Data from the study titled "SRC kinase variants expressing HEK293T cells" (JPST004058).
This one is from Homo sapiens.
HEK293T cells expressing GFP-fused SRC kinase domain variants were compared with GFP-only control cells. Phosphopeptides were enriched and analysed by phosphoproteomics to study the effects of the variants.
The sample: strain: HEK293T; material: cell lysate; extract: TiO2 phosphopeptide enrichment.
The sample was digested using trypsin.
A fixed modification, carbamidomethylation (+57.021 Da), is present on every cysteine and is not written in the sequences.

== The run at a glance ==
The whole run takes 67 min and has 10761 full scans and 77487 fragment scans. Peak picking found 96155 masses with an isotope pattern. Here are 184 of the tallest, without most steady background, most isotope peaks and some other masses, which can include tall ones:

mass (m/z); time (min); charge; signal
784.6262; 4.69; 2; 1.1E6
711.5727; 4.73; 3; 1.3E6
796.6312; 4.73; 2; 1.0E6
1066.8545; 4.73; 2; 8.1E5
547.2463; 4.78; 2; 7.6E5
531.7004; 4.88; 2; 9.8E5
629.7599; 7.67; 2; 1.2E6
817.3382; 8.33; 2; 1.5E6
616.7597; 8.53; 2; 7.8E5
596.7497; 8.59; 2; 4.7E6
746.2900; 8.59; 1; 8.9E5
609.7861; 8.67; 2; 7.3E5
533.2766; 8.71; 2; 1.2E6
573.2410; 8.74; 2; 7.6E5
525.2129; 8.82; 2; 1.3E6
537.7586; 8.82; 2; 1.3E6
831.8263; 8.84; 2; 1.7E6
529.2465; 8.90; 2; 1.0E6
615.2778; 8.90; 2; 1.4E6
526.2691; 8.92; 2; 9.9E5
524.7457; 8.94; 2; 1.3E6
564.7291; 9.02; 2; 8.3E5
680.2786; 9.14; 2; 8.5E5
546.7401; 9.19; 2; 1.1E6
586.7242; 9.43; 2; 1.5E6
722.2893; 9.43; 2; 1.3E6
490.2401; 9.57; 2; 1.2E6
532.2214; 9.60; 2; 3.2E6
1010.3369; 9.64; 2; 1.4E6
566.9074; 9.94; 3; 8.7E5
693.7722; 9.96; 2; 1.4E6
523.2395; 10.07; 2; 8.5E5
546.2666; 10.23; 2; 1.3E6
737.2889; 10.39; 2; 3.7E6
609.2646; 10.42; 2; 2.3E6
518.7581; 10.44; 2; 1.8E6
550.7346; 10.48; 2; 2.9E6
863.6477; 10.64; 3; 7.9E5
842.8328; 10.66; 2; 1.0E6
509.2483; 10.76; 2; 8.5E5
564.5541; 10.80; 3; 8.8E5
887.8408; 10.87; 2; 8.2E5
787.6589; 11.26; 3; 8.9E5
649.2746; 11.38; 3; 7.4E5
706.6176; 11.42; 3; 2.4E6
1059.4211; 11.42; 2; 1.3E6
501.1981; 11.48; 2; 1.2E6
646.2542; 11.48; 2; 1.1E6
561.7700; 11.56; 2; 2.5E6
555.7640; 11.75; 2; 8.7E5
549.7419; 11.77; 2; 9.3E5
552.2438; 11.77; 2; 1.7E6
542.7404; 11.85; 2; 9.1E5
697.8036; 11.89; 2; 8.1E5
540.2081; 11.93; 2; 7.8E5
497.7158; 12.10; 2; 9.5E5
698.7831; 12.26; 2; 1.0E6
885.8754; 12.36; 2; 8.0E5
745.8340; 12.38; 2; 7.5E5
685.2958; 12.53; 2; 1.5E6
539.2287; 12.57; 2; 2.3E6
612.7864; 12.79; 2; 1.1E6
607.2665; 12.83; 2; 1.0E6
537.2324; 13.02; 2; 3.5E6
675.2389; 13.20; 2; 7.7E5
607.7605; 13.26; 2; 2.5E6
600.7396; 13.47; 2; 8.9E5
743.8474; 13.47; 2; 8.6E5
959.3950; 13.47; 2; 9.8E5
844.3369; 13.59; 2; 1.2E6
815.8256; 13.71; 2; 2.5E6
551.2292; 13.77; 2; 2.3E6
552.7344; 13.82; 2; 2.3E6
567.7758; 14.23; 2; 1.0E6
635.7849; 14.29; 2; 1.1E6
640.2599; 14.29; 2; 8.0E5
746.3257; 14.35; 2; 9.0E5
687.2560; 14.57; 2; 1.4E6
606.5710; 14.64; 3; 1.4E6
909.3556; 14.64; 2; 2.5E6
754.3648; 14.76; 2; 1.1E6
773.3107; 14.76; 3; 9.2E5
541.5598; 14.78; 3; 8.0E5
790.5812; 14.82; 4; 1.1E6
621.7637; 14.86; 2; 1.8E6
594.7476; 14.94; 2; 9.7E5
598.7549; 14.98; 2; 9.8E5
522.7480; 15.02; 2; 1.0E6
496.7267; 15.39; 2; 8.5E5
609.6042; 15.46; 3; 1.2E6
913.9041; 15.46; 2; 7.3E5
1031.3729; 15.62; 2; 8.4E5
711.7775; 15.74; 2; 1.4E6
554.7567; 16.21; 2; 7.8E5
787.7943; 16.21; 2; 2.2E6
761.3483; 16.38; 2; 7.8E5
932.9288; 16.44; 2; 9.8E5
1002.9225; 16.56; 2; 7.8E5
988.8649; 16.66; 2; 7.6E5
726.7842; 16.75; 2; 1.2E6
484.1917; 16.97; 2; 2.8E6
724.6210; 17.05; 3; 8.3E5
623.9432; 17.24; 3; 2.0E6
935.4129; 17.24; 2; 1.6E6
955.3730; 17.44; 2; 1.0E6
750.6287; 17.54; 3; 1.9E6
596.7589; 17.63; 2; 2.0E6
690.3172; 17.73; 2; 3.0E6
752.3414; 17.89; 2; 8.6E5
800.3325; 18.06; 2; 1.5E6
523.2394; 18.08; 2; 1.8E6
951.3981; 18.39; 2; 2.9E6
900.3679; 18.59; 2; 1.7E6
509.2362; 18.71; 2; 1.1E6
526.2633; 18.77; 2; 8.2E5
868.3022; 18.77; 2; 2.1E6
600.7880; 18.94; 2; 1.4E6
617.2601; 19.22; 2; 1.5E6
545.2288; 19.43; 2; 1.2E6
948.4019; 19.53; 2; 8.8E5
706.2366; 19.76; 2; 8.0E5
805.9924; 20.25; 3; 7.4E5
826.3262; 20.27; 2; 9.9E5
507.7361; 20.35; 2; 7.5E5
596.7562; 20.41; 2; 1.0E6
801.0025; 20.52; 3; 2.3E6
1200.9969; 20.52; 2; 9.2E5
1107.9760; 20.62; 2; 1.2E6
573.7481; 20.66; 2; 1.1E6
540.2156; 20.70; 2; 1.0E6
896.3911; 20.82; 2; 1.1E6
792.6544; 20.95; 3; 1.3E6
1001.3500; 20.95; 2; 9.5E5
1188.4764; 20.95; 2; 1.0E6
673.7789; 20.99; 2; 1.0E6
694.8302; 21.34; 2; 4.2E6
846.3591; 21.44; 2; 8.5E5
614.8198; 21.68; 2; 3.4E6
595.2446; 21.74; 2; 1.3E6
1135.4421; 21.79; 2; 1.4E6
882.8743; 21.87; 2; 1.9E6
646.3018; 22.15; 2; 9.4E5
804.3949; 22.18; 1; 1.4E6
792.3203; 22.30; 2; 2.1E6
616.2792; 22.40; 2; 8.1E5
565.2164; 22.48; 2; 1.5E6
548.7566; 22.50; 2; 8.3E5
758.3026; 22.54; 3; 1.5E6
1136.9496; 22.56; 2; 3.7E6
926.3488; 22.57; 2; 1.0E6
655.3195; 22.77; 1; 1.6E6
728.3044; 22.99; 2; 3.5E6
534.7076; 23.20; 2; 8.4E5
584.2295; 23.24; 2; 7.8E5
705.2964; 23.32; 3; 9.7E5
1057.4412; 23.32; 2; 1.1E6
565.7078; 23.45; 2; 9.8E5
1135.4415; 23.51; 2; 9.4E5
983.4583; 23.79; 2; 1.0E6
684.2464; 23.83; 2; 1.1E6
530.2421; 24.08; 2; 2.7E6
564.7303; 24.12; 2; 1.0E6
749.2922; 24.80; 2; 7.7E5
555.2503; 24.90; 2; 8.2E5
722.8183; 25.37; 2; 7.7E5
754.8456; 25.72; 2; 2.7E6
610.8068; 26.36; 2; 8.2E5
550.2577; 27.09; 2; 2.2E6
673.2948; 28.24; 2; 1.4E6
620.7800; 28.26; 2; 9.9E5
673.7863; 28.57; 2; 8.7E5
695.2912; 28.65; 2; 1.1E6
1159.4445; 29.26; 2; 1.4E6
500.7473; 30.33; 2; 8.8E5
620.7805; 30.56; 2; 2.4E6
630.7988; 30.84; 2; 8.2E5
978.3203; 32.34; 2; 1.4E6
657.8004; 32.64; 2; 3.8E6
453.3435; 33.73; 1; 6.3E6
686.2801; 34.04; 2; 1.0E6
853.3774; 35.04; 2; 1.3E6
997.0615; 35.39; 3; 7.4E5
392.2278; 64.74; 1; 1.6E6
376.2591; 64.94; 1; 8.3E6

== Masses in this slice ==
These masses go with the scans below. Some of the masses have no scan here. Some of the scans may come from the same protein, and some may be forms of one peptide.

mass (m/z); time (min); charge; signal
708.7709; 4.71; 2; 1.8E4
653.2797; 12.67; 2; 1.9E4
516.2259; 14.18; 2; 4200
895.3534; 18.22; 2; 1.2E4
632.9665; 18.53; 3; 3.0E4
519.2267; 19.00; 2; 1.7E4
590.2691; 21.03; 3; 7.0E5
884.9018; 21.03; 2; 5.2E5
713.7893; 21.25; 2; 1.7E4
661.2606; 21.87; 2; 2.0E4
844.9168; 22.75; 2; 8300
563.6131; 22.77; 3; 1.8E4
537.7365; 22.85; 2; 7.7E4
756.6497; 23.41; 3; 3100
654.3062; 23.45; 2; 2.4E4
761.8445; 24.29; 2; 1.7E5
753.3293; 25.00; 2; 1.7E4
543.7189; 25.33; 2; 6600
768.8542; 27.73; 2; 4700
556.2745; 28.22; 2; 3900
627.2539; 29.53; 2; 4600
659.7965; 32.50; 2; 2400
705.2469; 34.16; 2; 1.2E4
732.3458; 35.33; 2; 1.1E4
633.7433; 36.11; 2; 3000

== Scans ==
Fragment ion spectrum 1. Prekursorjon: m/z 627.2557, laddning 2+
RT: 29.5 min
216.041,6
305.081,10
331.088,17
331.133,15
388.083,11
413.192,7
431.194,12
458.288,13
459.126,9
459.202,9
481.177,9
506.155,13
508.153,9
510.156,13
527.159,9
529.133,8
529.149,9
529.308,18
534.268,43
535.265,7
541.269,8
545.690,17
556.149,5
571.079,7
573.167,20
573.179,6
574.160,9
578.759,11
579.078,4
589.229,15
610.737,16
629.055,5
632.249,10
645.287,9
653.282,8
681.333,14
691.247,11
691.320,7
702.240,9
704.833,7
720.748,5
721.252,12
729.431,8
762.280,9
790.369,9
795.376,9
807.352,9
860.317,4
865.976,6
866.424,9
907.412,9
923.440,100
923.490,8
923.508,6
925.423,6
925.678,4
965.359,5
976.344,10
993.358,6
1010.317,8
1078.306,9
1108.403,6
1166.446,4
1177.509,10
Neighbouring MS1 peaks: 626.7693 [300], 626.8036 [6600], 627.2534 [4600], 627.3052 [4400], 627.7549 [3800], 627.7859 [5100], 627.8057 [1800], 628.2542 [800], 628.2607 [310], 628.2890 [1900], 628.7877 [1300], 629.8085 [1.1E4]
Leading candidate: SY[Phospho]GANFSWNK 95%; S[Phospho]YGANFSWNK 5%
The fragments leave the site open.
From: NADH dehydrogenase [ubiquinone] iron-sulfur protein 4, mitochondrial (NDUFS4, O43181)
Annotated peaks (top candidate): y_8+ = 923.440, y_4+ = 534.268, b_5+ = 573.167, y_5+ = 681.333, b_3+ = 388.083, b_4+ = 459.126, y_7+ = 866.424, b_6-H2O+ = 702.240, y_6+ = 795.376, imm. Y(ph) = 216.041, b_8+ = 993.358, b_5-NH3+ = 556.149, y_9+ = 1166.446

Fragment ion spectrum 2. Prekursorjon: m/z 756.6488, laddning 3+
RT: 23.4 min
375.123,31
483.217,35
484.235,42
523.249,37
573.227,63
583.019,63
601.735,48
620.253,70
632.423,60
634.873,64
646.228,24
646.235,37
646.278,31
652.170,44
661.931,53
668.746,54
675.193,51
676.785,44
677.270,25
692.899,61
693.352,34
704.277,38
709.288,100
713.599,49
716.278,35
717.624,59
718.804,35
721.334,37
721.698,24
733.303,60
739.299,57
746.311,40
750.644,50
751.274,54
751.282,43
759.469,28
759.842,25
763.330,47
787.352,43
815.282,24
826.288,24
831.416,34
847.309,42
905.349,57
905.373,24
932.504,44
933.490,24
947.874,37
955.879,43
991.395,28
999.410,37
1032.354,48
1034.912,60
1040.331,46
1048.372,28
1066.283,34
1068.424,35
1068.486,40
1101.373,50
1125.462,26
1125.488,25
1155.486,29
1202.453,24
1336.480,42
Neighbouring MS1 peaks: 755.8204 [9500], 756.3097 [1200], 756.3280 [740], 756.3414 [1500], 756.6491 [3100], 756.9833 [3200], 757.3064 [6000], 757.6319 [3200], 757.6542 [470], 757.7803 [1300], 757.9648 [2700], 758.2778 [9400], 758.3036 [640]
Leading candidate: AAGAGGSGSESDHTAPS[Phospho]GVGSSWR 20%; AAGAGGSGSESDHTAPSGVGS[Phospho]SWR 15%; AAGAGGS[Phospho]GSESDHTAPSGVGSSWR 5%; AAGAGGSGSESDHT[Phospho]APSGVGSSWR 5%; other 55%
The fragments leave the site open.
From: Segment polarity protein dishevelled homolog DVL-1 (DVL1, O14640), if the peptide is right
Annotated peaks (top candidate): y_22+++ = 709.288, y_21++ = 1034.912, precursor-H2O+++ = 750.644, y_20++ = 999.410, y_13++ = 718.804, b_22-H3PO4++ = 905.373

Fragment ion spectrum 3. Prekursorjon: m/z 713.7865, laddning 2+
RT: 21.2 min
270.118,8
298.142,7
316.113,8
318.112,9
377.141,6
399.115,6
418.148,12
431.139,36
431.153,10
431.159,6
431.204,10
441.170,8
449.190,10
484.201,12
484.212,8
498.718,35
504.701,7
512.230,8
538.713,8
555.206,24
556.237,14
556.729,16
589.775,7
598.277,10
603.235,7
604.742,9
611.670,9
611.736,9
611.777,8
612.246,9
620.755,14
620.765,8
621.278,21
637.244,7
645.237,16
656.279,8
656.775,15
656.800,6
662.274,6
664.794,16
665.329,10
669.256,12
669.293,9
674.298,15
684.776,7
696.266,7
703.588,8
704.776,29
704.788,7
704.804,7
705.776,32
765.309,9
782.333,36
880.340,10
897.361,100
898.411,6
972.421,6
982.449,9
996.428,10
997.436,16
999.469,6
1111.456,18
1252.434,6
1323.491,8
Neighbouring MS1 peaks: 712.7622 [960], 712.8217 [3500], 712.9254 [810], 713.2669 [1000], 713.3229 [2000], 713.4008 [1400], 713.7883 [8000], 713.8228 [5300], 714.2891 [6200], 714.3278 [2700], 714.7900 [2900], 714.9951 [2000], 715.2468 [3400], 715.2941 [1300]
Leading candidate: DAEDVDLNHY[Phospho]R 99%
From: Protein phosphatase 1 regulatory subunit 7 (PPP1R7, Q15435)
Annotated peaks: y_6+ = 897.361, b_4+ = 431.139, y_5+ = 782.333, y_7++ = 498.718, precursor-H2O++ = 704.776, y_3+ = 555.206, y_8+ = 1111.456, precursor-H3PO4++ = 664.794, b_6+ = 645.237, y_8++ = 556.237, y_9++ = 620.755, y_2+ = 418.148, y_4+ = 669.256, y_7+ = 996.428, y_6++ = 449.190, y_6-NH3+ = 880.340, y_5-NH3+ = 765.309, y_9-NH3++ = 612.246, y_10++ = 656.279, b_3+ = 316.113, b_10+ = 1252.434

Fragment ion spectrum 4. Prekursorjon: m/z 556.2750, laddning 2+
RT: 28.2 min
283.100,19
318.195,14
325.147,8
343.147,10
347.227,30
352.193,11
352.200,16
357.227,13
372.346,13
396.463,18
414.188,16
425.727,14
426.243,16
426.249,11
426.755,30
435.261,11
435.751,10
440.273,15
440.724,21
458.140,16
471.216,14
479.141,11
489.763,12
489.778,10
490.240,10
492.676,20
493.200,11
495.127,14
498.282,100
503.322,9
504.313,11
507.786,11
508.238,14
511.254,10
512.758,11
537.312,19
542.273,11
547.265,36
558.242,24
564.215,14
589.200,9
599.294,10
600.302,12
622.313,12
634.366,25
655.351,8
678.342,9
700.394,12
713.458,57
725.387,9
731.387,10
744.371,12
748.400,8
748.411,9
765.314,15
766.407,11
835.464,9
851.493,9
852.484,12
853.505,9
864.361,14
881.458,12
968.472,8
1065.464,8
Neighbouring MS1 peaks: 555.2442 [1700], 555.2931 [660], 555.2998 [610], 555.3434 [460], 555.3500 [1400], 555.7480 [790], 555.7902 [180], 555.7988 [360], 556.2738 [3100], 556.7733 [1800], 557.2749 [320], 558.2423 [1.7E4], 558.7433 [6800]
Leading candidate: SGSS[Phospho]PLGVVTK 80%; SGS[Phospho]SPLGVVTK 15%
The fragments leave the site open.
From: Zinc finger protein 516 (ZNF516, Q92618)
Annotated peaks (top candidate): y_7+ = 713.458, precursor-H2O++ = 547.265, y_3+ = 347.227, y_8++ = 440.724, b_8+ = 765.314, y_7++ = 357.227, y_9-H3PO4++ = 435.261, y_10++ = 512.758, b_9-H3PO4+ = 766.407, b_6-H3PO4+ = 511.254, y_5+ = 503.322

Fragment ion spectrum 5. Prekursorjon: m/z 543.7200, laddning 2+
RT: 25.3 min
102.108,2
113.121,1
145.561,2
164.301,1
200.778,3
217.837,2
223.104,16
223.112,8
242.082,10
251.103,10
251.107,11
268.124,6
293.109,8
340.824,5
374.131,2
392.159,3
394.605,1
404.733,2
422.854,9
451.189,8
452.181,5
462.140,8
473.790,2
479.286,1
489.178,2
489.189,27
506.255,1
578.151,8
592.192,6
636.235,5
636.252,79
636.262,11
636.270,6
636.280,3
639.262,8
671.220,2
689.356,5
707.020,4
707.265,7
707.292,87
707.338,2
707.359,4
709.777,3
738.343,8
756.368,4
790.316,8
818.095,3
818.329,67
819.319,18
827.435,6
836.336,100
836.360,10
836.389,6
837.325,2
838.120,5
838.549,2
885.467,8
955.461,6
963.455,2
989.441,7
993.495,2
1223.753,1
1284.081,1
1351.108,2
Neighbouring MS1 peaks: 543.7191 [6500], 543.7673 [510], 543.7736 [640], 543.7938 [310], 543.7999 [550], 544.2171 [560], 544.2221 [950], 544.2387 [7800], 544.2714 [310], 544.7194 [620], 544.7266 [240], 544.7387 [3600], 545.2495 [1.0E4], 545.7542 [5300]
Leading candidate: SYEAFY[Phospho]AR 99%
From: Protein TANC1 (TANC1, Q9C0D5)
Annotated peaks: y_6+ = 836.336, y_5+ = 707.292, y_4+ = 636.252, y_6-H2O+ = 818.329, y_3+ = 489.189, y_6-NH3+ = 819.319, a_2+ = 223.104, b_2+ = 251.103, internal-AFY[Phospho] = 462.140, b_4+ = 451.189

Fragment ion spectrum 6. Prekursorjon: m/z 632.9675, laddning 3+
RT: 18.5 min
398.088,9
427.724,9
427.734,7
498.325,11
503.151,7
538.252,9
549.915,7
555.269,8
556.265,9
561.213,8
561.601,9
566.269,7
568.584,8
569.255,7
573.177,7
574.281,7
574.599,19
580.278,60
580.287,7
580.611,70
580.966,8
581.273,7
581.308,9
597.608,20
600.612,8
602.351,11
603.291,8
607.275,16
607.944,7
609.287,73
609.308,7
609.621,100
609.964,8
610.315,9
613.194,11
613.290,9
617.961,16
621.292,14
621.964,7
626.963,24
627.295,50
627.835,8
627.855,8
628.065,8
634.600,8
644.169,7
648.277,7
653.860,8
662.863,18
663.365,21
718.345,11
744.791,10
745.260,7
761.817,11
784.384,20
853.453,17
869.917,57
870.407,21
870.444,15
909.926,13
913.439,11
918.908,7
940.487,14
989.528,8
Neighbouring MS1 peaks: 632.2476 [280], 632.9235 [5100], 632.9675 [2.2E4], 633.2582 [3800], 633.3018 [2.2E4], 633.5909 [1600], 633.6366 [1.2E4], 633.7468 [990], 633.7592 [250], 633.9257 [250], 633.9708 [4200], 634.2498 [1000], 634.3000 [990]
Leading candidate: ASGNY[Phospho]ATVISHNPETKK 98%
From: Large ribosomal subunit protein uL2 (RPL8, P62917)
Annotated peaks: y_16+++ isotope = 609.621, y_16+++ = 609.287, y_15+++ isotope = 580.611, y_15+++ = 580.278, y_15++ = 869.917, precursor-NH3+++ = 627.295, precursor-H2O+++ = 626.963, y_12++ isotope = 663.365, y_13++ = 784.384, y_12++ = 662.863, y_7+ = 853.453, y_8+ = 940.487, y_5+ = 602.351, y_16++ = 913.439, y_12-H2O++ = 653.860, b_5+ = 573.177, b_12++ = 648.277, b_7+ = 745.260

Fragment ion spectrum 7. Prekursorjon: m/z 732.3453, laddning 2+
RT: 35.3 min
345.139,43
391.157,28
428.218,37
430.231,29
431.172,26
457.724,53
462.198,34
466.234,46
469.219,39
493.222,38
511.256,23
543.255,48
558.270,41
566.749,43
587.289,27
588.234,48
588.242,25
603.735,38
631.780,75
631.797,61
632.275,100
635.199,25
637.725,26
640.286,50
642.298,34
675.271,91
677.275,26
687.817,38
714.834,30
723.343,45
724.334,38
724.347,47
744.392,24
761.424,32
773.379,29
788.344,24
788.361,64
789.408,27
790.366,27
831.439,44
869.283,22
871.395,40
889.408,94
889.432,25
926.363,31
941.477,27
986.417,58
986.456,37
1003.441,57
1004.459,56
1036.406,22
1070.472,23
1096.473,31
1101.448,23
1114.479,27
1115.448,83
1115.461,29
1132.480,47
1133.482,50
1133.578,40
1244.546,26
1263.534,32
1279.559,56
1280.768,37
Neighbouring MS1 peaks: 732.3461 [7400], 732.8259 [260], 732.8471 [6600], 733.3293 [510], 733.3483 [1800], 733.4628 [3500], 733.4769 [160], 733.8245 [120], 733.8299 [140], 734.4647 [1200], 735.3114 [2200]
Leading candidate: AIFENTLSTY[Phospho]PK 99%
From: Protein RRP5 homolog (PDCD11, Q14690)
Annotated peaks: y_7+ = 889.408, y_5+ = 675.271, y_10-NH3++ = 631.780, y_6+ = 788.361, y_8-NH3+ = 986.417, y_8+ = 1003.441, y_10+ = 1279.559, y_10++ = 640.286, y_9+ isotope = 1133.482, y_9+ = 1132.480, precursor-H2O++ = 723.343, y_9++ = 566.749, internal-ENT = 345.139, y_7-H2O+ = 871.395, y_11-H2O++ = 687.817, y_8-H2O++ = 493.222, y_9-NH3+ = 1115.461, y_9-H2O+ = 1114.479, b_7+ = 789.408, y_4+ = 588.242

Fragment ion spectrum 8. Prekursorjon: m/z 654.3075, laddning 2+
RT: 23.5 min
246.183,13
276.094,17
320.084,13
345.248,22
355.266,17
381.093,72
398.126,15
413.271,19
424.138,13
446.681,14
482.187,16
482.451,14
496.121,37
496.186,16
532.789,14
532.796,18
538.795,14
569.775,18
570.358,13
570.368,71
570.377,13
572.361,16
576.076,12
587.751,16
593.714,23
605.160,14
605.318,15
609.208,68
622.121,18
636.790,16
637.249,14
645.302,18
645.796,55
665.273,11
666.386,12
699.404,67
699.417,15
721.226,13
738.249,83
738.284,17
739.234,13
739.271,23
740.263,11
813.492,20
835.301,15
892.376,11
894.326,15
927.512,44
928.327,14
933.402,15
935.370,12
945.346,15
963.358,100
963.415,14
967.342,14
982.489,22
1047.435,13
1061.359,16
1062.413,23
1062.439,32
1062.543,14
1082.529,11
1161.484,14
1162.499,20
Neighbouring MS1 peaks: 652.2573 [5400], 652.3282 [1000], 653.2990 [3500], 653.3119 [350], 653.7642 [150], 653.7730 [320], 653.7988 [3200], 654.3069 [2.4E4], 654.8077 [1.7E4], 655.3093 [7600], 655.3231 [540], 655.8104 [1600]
Leading candidate: Y[Phospho]HDIEPGAVVK 99%
From: Protein RRP5 homolog (PDCD11, Q14690)
Annotated peaks: b_8+ = 963.358, b_5+ = 738.249, b_2+ = 381.093, b_4+ = 609.208, y_7+ = 699.404, precursor-NH3++ = 645.796, y_9+ = 927.512, b_3+ = 496.121, b_9+ = 1062.439, y_3+ = 345.248, precursor-H2O++ = 645.302, b_8++ = 482.187, precursor-H3PO4++ = 605.318, b_6+ = 835.301, b_8-H2O+ = 945.346, b_10+ = 1161.484, y_10++ = 532.789, y_2+ = 246.183, y_6+ = 570.358, a_8+ = 935.370

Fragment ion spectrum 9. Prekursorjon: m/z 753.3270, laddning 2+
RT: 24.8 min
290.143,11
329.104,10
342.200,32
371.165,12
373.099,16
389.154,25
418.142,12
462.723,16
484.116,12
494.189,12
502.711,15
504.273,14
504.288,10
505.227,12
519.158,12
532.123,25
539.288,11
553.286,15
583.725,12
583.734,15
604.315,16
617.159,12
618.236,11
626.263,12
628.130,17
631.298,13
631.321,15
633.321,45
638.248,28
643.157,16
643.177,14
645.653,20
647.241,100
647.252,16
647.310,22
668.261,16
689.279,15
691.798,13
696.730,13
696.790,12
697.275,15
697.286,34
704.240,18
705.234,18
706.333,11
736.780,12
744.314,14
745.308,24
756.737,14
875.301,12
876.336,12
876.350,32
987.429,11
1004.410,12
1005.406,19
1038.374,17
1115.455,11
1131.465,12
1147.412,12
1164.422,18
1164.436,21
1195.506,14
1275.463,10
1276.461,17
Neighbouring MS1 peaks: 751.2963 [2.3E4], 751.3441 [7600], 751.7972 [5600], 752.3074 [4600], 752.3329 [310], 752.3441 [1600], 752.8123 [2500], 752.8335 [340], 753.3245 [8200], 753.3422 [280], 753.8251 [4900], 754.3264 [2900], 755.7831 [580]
Leading candidate: LVECQY[Phospho]ELTDR 90%
From: ARF GTPase-activating protein GIT1 (GIT1, Q9Y2X7)
Annotated peaks: y_9++ = 647.241, y_5+ = 633.321, b_3+ = 342.200, y_6+ = 876.350, y_9-H2O++ = 638.248, internal-CQY[Phospho] = 532.123, y_8+ = 1164.436, y_9-NH3+ = 1276.461, y_7++ = 502.711, y_4+ = 504.273, precursor-H2O++ = 744.314, y_7-NH3++ = 494.189, y_10++ = 696.790, y_8-NH3+ = 1147.412, y_7+ = 1004.410, internal-ECQ = 418.142, y_2+ = 290.143, b_8+ = 1115.455, y_9-H2O+ = 1275.463

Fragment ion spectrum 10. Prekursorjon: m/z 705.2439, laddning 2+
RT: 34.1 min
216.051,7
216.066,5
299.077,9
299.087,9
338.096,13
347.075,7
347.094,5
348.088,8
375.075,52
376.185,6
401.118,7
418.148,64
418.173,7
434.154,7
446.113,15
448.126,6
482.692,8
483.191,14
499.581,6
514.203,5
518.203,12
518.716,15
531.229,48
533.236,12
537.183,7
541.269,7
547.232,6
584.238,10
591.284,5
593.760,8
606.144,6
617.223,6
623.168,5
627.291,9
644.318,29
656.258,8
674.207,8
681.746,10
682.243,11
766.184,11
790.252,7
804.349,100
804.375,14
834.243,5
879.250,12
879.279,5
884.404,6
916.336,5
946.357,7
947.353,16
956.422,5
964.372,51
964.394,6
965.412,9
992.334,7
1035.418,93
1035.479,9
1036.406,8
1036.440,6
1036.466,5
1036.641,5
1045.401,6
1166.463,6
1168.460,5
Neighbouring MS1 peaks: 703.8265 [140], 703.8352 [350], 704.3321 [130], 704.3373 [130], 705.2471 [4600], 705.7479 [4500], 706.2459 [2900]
Leading candidate: Y[Phospho]MACCLLY[Phospho]R 99%
From: Tubulin alpha-1B chain (TUBA1B, P68363) (or a close relative)
Annotated peaks: y_5+ = 804.349, y_7+ = 1035.418, y_2+ = 418.148, b_2+ = 375.075, y_6+ = 964.372, y_3+ = 531.229, y_4+ = 644.318, y_6-NH3+ = 947.353, b_3+ = 446.113, y_7++ = 518.203, b_6+ = 879.250, b_5+ = 766.184, y_4-NH3+ = 627.291, precursor-H3PO4++ = 656.258, y_6++ = 482.692, y_2-NH3+ = 401.118, b_7+ = 992.334, internal-CCL = 434.154, internal-CCLL = 547.232, y_8+ = 1166.463, b_4+ = 606.144, y_3-NH3+ = 514.203

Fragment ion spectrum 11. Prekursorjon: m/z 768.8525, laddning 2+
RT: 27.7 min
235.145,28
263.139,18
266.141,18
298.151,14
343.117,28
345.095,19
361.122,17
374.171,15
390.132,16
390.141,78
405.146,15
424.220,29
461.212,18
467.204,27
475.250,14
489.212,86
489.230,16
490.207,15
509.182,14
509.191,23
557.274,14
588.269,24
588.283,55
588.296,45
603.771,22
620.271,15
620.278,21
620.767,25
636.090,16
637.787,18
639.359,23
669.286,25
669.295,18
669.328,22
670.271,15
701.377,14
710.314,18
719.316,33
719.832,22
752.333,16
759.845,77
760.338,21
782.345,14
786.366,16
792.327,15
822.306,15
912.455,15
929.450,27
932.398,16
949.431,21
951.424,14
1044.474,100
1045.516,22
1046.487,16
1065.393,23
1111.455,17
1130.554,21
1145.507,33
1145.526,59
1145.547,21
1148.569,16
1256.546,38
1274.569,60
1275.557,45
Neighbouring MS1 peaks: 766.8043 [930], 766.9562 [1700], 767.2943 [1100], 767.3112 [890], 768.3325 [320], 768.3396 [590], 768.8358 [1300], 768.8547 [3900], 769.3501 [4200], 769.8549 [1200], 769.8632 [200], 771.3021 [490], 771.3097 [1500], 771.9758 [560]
Leading candidate: VYETDNNIVVY[Phospho]K 99%
From: 6-pyruvoyl tetrahydrobiopterin synthase (PTS, Q03393)
Annotated peaks: y_8+ = 1044.474, y_3+ = 489.212, y_2+ = 390.141, precursor-H2O++ = 759.845, y_10+ = 1274.569, y_9+ = 1145.526, y_4+ = 588.283, y_10-H2O+ = 1256.546, y_11++ = 719.316, a_2+ = 235.145, y_7+ = 929.450, internal-YETD = 509.191, b_10-NH3+ = 1130.554, b_8+ = 949.431, precursor-NH3++ = 760.338, y_10++ = 637.787, b_2+ = 263.139, y_11-H2O++ = 710.314, b_8-NH3+ = 932.398, b_3-H2O+ = 374.171, y_5+ = 701.377

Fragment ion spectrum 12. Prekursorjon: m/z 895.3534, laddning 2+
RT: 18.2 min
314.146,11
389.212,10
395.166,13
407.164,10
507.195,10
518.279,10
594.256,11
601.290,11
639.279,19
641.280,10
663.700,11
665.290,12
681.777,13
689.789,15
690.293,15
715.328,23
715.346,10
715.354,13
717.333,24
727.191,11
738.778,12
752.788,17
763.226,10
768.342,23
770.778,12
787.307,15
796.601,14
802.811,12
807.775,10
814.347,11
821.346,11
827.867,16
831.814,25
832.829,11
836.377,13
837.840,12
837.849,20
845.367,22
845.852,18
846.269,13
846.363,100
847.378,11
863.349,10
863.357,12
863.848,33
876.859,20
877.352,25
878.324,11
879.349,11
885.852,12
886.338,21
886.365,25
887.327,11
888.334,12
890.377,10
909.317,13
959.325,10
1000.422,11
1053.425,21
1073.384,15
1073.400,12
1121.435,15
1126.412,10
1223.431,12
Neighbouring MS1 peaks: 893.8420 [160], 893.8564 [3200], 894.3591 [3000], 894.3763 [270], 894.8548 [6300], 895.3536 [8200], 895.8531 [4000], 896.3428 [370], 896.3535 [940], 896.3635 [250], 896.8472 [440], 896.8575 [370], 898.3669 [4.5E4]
Leading candidate: GAGQQQS[Phospho]QEMM[Oxidation]EVDR 85%; GAGQQQS[Phospho]QEM[Oxidation]MEVDR 5%
The fragments leave the site open.
From: Protein phosphatase 1 regulatory subunit 7 (PPP1R7, Q15435)
Annotated peaks (top candidate): precursor-H3PO4++ = 846.363, y_8+ = 1053.425, precursor-H2O++ = 886.338, b_7-H3PO4+ = 639.279, y_11-H3PO4++ isotope = 690.293, y_11-H3PO4++ = 689.789, y_5+ = 665.290, y_12++ = 802.811, y_11++ = 738.778, y_5-CH4SO+ = 601.290, b_4+ = 314.146, precursor-CH4SO++ = 863.349, y_3+ = 389.212, internal-MM[Oxidation]EV = 507.195

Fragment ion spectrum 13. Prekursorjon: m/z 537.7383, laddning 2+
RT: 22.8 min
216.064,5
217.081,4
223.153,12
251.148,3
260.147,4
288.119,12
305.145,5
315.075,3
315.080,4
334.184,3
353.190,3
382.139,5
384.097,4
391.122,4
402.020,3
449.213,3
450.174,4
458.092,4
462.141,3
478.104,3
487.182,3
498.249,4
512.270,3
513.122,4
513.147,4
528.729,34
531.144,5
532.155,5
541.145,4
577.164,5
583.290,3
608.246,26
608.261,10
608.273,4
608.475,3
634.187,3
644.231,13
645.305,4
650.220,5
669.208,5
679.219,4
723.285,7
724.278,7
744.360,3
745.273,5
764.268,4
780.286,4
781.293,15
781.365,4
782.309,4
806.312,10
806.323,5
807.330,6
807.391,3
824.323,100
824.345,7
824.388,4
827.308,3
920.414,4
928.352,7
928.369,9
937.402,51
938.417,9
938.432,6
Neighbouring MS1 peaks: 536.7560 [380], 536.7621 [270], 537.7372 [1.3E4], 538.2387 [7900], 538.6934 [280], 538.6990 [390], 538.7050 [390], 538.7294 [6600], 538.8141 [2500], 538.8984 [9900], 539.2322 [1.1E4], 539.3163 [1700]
Leading candidate: HLTDAY[Phospho]FK 99%
From: Large ribosomal subunit protein eL6 (RPL6, Q02878)
Annotated peaks: y_6+ = 824.323, y_7+ = 937.402, precursor-H2O++ = 528.729, y_4+ = 608.246, b_6+ = 781.293, a_2+ = 223.153, internal-TDA = 288.119, y_6-H2O+ = 806.312, y_5+ = 723.285, b_7+ = 928.352, internal-TDAY[Phospho] = 531.144, internal-DAY[Phospho]F = 577.164, b_6-H2O++ = 382.139, internal-TD = 217.081, b_4-H2O+ = 449.213, internal-AY[Phospho] = 315.075, b_3-H2O+ = 334.184, internal-AY[Phospho]F = 462.141, b_2+ = 251.148

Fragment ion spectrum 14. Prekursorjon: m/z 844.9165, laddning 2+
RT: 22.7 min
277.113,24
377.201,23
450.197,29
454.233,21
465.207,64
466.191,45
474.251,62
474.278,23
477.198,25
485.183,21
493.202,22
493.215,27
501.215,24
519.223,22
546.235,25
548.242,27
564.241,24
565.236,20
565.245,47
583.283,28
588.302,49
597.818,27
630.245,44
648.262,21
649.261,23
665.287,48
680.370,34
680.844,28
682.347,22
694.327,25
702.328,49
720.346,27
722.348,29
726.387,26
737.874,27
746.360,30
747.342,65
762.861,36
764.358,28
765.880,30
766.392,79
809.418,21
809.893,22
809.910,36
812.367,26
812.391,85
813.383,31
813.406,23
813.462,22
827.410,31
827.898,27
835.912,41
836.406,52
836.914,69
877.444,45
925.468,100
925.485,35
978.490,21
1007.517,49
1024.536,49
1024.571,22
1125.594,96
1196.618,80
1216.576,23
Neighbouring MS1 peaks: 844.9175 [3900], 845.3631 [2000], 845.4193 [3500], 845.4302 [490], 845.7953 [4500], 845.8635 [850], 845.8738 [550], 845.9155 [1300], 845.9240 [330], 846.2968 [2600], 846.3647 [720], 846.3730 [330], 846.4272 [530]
Leading candidate: ASGNYATVISHNPETK 99%
From: Large ribosomal subunit protein uL2 (RPL8, P62917)
Annotated peaks: y_8+ = 925.468, y_10+ = 1125.594, y_7+ = 812.391, y_11+ = 1196.618, precursor-NH3++ isotope = 836.914, b_8-NH3+ = 747.342, a_5+ = 465.207, y_4+ = 474.251, precursor-NH3++ = 836.406, y_9+ = 1024.536, y_5+ = 588.302, y_9-NH3+ = 1007.517, b_7+ = 665.287, b_9+ = 877.444, precursor-H2O++ = 835.912, b_15-H2O++ = 762.861, b_8-H2O+ = 746.360, y_14++ = 765.880, internal-NYAT = 450.197, b_8+ = 764.358, b_6-H2O+ = 546.235, b_6+ = 564.241, y_3+ = 377.201, b_5+ = 493.202, b_7-NH3+ = 648.262, y_8-H2O++ = 454.233

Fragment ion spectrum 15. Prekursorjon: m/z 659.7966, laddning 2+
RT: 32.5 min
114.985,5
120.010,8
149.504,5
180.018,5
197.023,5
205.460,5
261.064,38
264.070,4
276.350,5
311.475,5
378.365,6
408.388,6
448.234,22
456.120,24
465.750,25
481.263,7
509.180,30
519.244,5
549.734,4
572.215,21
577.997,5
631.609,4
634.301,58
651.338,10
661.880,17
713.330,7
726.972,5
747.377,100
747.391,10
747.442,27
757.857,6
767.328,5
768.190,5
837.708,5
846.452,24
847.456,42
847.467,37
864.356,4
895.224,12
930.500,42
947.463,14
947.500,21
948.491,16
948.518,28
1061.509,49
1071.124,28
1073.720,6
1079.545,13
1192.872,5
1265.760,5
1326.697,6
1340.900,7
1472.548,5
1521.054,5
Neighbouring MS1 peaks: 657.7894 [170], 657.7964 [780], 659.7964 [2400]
Leading candidate: Y[Phospho]QTVIADICR 98%
From: Squalene synthase (FDFT1, P37268)
Annotated peaks: y_6+ = 747.377, y_5+ = 634.301, b_3-NH3+ = 456.120, y_7+ = 846.452, y_3+ = 448.234, b_4+ = 572.215, y_8+ = 947.500

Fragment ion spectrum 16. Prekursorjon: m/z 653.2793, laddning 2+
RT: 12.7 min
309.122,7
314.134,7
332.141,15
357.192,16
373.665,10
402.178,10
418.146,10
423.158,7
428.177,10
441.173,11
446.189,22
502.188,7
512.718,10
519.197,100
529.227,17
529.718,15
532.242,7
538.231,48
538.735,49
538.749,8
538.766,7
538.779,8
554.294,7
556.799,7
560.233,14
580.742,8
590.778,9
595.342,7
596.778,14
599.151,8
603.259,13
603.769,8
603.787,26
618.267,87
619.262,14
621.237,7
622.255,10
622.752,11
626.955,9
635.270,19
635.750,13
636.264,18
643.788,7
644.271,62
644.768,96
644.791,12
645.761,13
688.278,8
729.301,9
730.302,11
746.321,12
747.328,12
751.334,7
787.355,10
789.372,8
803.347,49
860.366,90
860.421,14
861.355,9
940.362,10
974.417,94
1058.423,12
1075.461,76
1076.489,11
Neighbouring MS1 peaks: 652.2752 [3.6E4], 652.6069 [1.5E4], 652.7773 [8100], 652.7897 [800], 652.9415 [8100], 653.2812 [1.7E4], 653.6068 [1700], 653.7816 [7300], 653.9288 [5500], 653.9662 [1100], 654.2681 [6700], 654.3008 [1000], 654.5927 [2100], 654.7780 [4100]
Leading candidate: TETNGGQVTY[Phospho]R 99%
From: Upstream stimulatory factor 2 (USF2, Q15853)
Annotated peaks: y_3+ = 519.197, precursor-NH3++ = 644.768, y_8+ = 974.417, y_7+ = 860.366, y_4+ = 618.267, y_9+ = 1075.461, precursor-H2O++ = 644.271, y_9++ isotope = 538.735, y_6+ = 803.347, y_9++ = 538.231, b_4+ = 446.189, y_9-H2O++ = 529.227, y_9-NH3++ = 529.718, b_3+ = 332.141, b_6+ = 560.233, y_5+ = 746.321, y_9-NH3+ = 1058.423, b_8+ = 787.355, b_4-H2O+ = 428.177, y_5++ = 373.665, y_2+ = 418.146, y_6++ = 402.178, y_5-NH3+ = 729.301, b_7+ = 688.278, b_3-H2O+ = 314.134

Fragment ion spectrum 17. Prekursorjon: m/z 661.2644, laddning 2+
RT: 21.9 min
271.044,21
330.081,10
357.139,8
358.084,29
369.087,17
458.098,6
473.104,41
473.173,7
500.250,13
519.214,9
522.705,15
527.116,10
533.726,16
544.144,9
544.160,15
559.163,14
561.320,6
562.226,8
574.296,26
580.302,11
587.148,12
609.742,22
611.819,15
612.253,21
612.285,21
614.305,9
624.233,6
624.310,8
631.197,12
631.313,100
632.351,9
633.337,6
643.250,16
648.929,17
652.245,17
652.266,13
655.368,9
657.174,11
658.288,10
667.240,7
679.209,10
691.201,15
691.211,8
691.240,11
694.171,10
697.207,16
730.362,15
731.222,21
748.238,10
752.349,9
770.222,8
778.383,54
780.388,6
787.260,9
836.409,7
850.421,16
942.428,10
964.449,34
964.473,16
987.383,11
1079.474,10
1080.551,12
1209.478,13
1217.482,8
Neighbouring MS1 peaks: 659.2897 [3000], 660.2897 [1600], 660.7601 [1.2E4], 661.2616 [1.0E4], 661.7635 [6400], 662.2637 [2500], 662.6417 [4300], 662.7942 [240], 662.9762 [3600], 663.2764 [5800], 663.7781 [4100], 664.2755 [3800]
Leading candidate: NY[Phospho]DAFGGPSTGR 90%
From: DBIRD complex subunit ZNF326 (ZNF326, Q5BKZ1)
Annotated peaks: y_7+ = 631.313, y_8+ = 778.383, b_3+ = 473.104, y_10+ = 964.449, b_2+ = 358.084, y_6+ = 574.296, precursor-H3PO4++ = 612.285, y_5-NH3+ = 500.250, precursor-H2O++ = 652.266, b_4-NH3+ = 527.116, b_6+ = 748.238, a_2+ = 330.081, b_4+ = 544.144, b_5+ = 691.211

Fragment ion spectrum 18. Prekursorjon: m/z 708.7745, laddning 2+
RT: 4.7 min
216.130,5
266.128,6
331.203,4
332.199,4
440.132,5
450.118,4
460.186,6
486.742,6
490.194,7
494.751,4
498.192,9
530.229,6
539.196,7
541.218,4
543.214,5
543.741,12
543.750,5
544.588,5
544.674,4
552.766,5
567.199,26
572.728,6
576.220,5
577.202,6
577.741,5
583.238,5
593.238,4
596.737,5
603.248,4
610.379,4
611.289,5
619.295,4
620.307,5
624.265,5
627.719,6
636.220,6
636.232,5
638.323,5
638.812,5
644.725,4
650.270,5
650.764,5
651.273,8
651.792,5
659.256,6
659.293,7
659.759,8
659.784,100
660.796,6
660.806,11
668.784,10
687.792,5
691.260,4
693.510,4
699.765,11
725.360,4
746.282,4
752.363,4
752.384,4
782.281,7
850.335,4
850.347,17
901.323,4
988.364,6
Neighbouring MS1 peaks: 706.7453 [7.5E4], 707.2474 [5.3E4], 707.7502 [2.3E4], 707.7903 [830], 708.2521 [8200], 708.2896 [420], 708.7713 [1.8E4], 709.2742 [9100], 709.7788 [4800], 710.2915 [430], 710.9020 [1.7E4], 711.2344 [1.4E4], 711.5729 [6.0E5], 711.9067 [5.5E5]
Leading candidate: Y[Phospho]SHVSQHS[Phospho]PSK 90%
From: Protein RRP5 homolog (PDCD11, Q14690)
Annotated peaks: precursor-H3PO4++ = 659.784, b_4+ = 567.199, y_7+ = 850.347, y_9++ = 543.741, precursor-H2O++ = 699.765, y_4+ = 498.192, b_6+ = 782.281, b_8-H3PO4+ = 988.364, b_5-H2O+ = 636.220, a_3+ = 440.132, b_9-H3PO4++ = 543.214, y_9-H3PO4++ = 494.751, y_6-NH3+ = 746.282, y_3+ = 331.203, b_7-H2O+ = 901.323, b_3-H2O+ = 450.118, y_7-H3PO4+ = 752.363

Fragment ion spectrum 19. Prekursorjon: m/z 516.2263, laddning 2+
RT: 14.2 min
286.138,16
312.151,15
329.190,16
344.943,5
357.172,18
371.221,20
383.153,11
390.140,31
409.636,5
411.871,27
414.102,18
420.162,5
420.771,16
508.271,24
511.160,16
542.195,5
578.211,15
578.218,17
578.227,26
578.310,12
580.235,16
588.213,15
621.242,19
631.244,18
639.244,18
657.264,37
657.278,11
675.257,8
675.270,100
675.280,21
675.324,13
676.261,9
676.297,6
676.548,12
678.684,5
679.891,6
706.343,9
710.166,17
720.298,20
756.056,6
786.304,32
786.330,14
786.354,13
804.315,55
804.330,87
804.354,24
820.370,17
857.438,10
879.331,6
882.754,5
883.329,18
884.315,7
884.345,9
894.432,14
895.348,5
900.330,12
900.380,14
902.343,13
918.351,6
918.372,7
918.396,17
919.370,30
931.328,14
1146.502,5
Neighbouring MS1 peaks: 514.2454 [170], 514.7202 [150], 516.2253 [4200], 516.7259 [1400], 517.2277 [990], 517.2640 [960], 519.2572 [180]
Leading candidate: INEPSTY[Phospho]K 95%
From: DBF4-type zinc finger-containing protein 2 (ZDBF2, Q9HCK1)
Annotated peaks: y_5+ = 675.270, y_6+ = 804.315, y_5-H2O+ = 657.264, y_6-H2O+ = 786.304, y_2+ = 390.140, b_3+ = 357.172, y_4+ = 578.218, internal-PST = 286.138, y_7+ = 918.351

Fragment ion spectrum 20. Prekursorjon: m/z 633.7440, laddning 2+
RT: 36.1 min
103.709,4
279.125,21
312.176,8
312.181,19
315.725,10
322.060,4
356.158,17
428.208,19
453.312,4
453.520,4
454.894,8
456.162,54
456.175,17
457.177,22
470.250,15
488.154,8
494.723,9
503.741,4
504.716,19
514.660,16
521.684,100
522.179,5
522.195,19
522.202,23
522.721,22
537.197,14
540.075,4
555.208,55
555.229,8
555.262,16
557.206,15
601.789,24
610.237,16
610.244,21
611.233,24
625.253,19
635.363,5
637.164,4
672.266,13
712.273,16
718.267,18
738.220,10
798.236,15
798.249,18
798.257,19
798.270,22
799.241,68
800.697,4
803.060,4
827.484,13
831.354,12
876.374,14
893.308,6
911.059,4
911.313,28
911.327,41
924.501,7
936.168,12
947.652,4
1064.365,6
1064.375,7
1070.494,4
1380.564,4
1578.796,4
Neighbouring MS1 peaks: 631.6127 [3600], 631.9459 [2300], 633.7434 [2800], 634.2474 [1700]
Leading candidate: [Gln->pyro-Glu]-QLMLY[Phospho]Y[Phospho]HR 99%
From: Cilia- and flagella-associated protein 298 (CFAP298, P57076)
Annotated peaks: y_6++ = 521.684, y_3+ = 555.208, y_5++ = 456.162, y_5+ = 911.327, b_3+ = 356.158, b_5+ = 712.273, y_4+ = 798.236, y_3-H2O+ = 537.197, y_2+ = 312.176

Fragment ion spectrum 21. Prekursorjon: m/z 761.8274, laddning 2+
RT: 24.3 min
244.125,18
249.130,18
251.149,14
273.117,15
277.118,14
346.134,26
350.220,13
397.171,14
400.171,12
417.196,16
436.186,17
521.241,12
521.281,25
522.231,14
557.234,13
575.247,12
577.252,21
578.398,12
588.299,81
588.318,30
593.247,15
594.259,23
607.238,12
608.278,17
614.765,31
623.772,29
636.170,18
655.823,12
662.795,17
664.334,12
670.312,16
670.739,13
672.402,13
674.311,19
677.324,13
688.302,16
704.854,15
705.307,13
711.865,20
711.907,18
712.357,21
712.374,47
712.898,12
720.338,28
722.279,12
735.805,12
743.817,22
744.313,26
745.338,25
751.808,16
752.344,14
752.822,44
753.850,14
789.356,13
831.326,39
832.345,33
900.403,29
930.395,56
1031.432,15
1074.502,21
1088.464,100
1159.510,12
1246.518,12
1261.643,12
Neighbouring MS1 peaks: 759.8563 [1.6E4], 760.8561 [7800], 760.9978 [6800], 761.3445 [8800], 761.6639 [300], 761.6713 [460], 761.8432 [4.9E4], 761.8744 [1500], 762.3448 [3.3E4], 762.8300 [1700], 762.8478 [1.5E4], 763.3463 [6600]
Leading candidate: EFSAGTVY[Phospho]PETNK 99%
From: NEDD4-binding protein 1 (N4BP1, O75113)
Annotated peaks: y_9+ = 1088.464, y_5+ = 588.299, y_7+ = 930.395, precursor-H2O++ = 752.822, y_6+ = 831.326, y_11-H2O++ = 614.765, y_11++ = 623.772, b_3-H2O+ = 346.134, b_7-H2O+ = 674.311, y_2-NH3+ = 244.125, y_12-H2O++ = 688.302, b_6+ = 593.247, y_8+ = 1031.432, b_2+ = 277.118, y_11+ = 1246.518, y_10+ = 1159.510, b_6-H2O+ = 575.247

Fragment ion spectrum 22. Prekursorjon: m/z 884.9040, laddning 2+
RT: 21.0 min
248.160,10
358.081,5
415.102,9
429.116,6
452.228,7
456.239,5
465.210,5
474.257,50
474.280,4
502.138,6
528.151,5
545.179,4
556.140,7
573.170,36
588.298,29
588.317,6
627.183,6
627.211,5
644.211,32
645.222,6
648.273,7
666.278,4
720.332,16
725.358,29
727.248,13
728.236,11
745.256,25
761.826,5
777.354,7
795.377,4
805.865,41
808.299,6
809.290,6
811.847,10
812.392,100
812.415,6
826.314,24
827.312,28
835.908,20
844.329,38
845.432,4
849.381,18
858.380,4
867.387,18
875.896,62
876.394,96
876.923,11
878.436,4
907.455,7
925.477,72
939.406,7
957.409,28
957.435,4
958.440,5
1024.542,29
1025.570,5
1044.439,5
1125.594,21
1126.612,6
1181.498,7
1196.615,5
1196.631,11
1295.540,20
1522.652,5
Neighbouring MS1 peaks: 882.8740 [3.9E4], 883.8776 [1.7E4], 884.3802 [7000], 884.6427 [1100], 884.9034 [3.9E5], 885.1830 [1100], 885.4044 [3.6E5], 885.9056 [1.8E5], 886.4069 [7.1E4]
Against scan 14, this peptide measures about 79.97 Da heavier. Shared peaks include that scan's y_4+, y_5+, y_7+, y_8+, y_9+, y_10+ and y_11+. Moved by the same mass: scan 14's b_5+ to 573.170, b_6+ to 644.211, b_7+ to 745.256, b_8+ to 844.329, b_9+ to 957.409.
Leading candidate: ASGNY[Phospho]ATVISHNPETK 99%
From: Large ribosomal subunit protein uL2 (RPL8, P62917)
Annotated peaks: y_7+ = 812.392, precursor-NH3++ = 876.394, y_8+ = 925.477, precursor-H2O++ = 875.896, y_4+ = 474.257, y_14++ = 805.865, b_8+ = 844.329, b_5+ = 573.170, b_6+ = 644.211, y_6+ = 725.358, y_9+ = 1024.542, y_5+ = 588.298, b_9+ = 957.409, b_7+ = 745.256, b_8-H2O+ = 826.314, y_10+ = 1125.594, b_12+ = 1295.540, precursor-H3PO4++ = 835.908, y_15++ = 849.381, y_12++ = 720.332, b_7-H2O+ = 727.248, b_7-NH3+ = 728.236, y_11+ = 1196.631, y_2+ = 248.160, b_15++ = 811.847, internal-GNY[Phospho] = 415.102, b_11+ = 1181.498, b_9-H2O+ = 939.406, b_12++ = 648.273, b_5-NH3+ = 556.140, internal-ISHN = 452.228, y_13++ = 777.354, internal-NY[Phospho]A = 429.116, b_6-NH3+ = 627.183, b_10+ = 1044.439, internal-NY[Phospho] = 358.081, a_5+ = 545.179

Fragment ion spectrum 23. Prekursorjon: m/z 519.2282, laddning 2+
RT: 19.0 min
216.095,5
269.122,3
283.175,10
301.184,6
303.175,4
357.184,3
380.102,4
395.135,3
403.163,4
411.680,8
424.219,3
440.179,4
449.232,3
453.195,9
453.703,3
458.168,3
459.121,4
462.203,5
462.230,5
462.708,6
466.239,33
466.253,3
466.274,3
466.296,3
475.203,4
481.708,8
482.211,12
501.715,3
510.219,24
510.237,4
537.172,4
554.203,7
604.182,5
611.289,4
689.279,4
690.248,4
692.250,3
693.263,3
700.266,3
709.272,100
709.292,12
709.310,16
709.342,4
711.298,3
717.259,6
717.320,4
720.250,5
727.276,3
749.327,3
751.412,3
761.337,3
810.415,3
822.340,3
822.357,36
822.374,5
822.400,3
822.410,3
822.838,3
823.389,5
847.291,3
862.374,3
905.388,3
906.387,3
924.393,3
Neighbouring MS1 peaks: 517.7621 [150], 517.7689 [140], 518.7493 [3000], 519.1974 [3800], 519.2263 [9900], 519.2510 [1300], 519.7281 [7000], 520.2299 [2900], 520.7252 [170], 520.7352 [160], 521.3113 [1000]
Leading candidate: GGTLY[Phospho]YQR 99%
From: Zinc finger and BTB domain-containing protein 11 (ZBTB11, O95625)
Annotated peaks: y_4+ = 709.272, y_5+ = 822.357, y_3+ = 466.239, precursor-H2O++ = 510.219, y_7-NH3++ = 482.211, y_6-H2O++ = 453.195, y_7-H2O++ = 481.708, y_5++ = 411.680, b_5-H2O+ = 554.203, b_6-H2O+ = 717.259, y_6++ = 462.203, b_3+ = 216.095, y_5-NH3++ = 403.163, y_2+ = 303.175, internal-TLY[Phospho] = 458.168, y_4-NH3+ = 692.250, y_6-NH3+ = 906.387, y_6-H2O+ = 905.388

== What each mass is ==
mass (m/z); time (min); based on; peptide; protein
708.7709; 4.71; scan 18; Y[Phospho]SHVSQHS[Phospho]PSK; PDCD11
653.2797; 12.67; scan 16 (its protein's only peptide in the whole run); TETNGGQVTY[Phospho]R; USF2 (rests on one peptide)
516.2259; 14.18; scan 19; INEPSTY[Phospho]K; ZDBF2
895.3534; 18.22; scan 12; GAGQQQS[Phospho]QEMM[Oxidation]EVDR (site uncertain); PPP1R7
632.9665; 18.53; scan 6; ASGNY[Phospho]ATVISHNPETKK; RPL8
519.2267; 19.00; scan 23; GGTLY[Phospho]YQR; ZBTB11
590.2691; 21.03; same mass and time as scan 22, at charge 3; ASGNY[Phospho]ATVISHNPETK; RPL8
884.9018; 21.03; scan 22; ASGNY[Phospho]ATVISHNPETK; RPL8
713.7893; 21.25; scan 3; DAEDVDLNHY[Phospho]R; PPP1R7
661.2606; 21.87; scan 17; NY[Phospho]DAFGGPSTGR; ZNF326
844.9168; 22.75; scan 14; ASGNYATVISHNPETK; RPL8
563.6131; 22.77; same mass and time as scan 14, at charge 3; ASGNYATVISHNPETK; RPL8
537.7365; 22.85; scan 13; HLTDAY[Phospho]FK; RPL6
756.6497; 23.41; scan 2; AAGAGGSGSESDHTAPS[Phospho]GVGSSWR (only a guess); DVL1, if the peptide is right
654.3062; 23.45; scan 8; Y[Phospho]HDIEPGAVVK; PDCD11
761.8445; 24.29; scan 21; EFSAGTVY[Phospho]PETNK; N4BP1
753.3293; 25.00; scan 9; LVECQY[Phospho]ELTDR; GIT1
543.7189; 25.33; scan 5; SYEAFY[Phospho]AR; TANC1
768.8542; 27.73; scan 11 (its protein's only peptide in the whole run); VYETDNNIVVY[Phospho]K; PTS (rests on one peptide)
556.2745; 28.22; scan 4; SGSS[Phospho]PLGVVTK (site uncertain); ZNF516
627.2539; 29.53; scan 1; SY[Phospho]GANFSWNK (site uncertain); NDUFS4
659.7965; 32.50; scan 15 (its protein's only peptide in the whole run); Y[Phospho]QTVIADICR; FDFT1 (rests on one peptide)
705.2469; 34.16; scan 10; Y[Phospho]MACCLLY[Phospho]R; TUBA1B (or a close relative)
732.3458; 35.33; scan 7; AIFENTLSTY[Phospho]PK; PDCD11
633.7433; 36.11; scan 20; [Gln->pyro-Glu]-QLMLY[Phospho]Y[Phospho]HR; CFAP298

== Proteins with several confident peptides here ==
- Scans 3 and 12: 2 peptides of Protein phosphatase 1 regulatory subunit 7 (PPP1R7, Q15435). These scans cover residues 6-20 and 77-87 of its 360 residues.
- Scans 6, 14 and 22: 2 peptides of Large ribosomal subunit protein uL2 (RPL8, P62917). These scans cover residues 129-145 of its 257 residues.
- Scans 7, 8 and 18: 3 peptides of Protein RRP5 homolog (PDCD11, Q14690). These scans cover residues 447-457, 1353-1363 and 1782-1793 of its 1871 residues.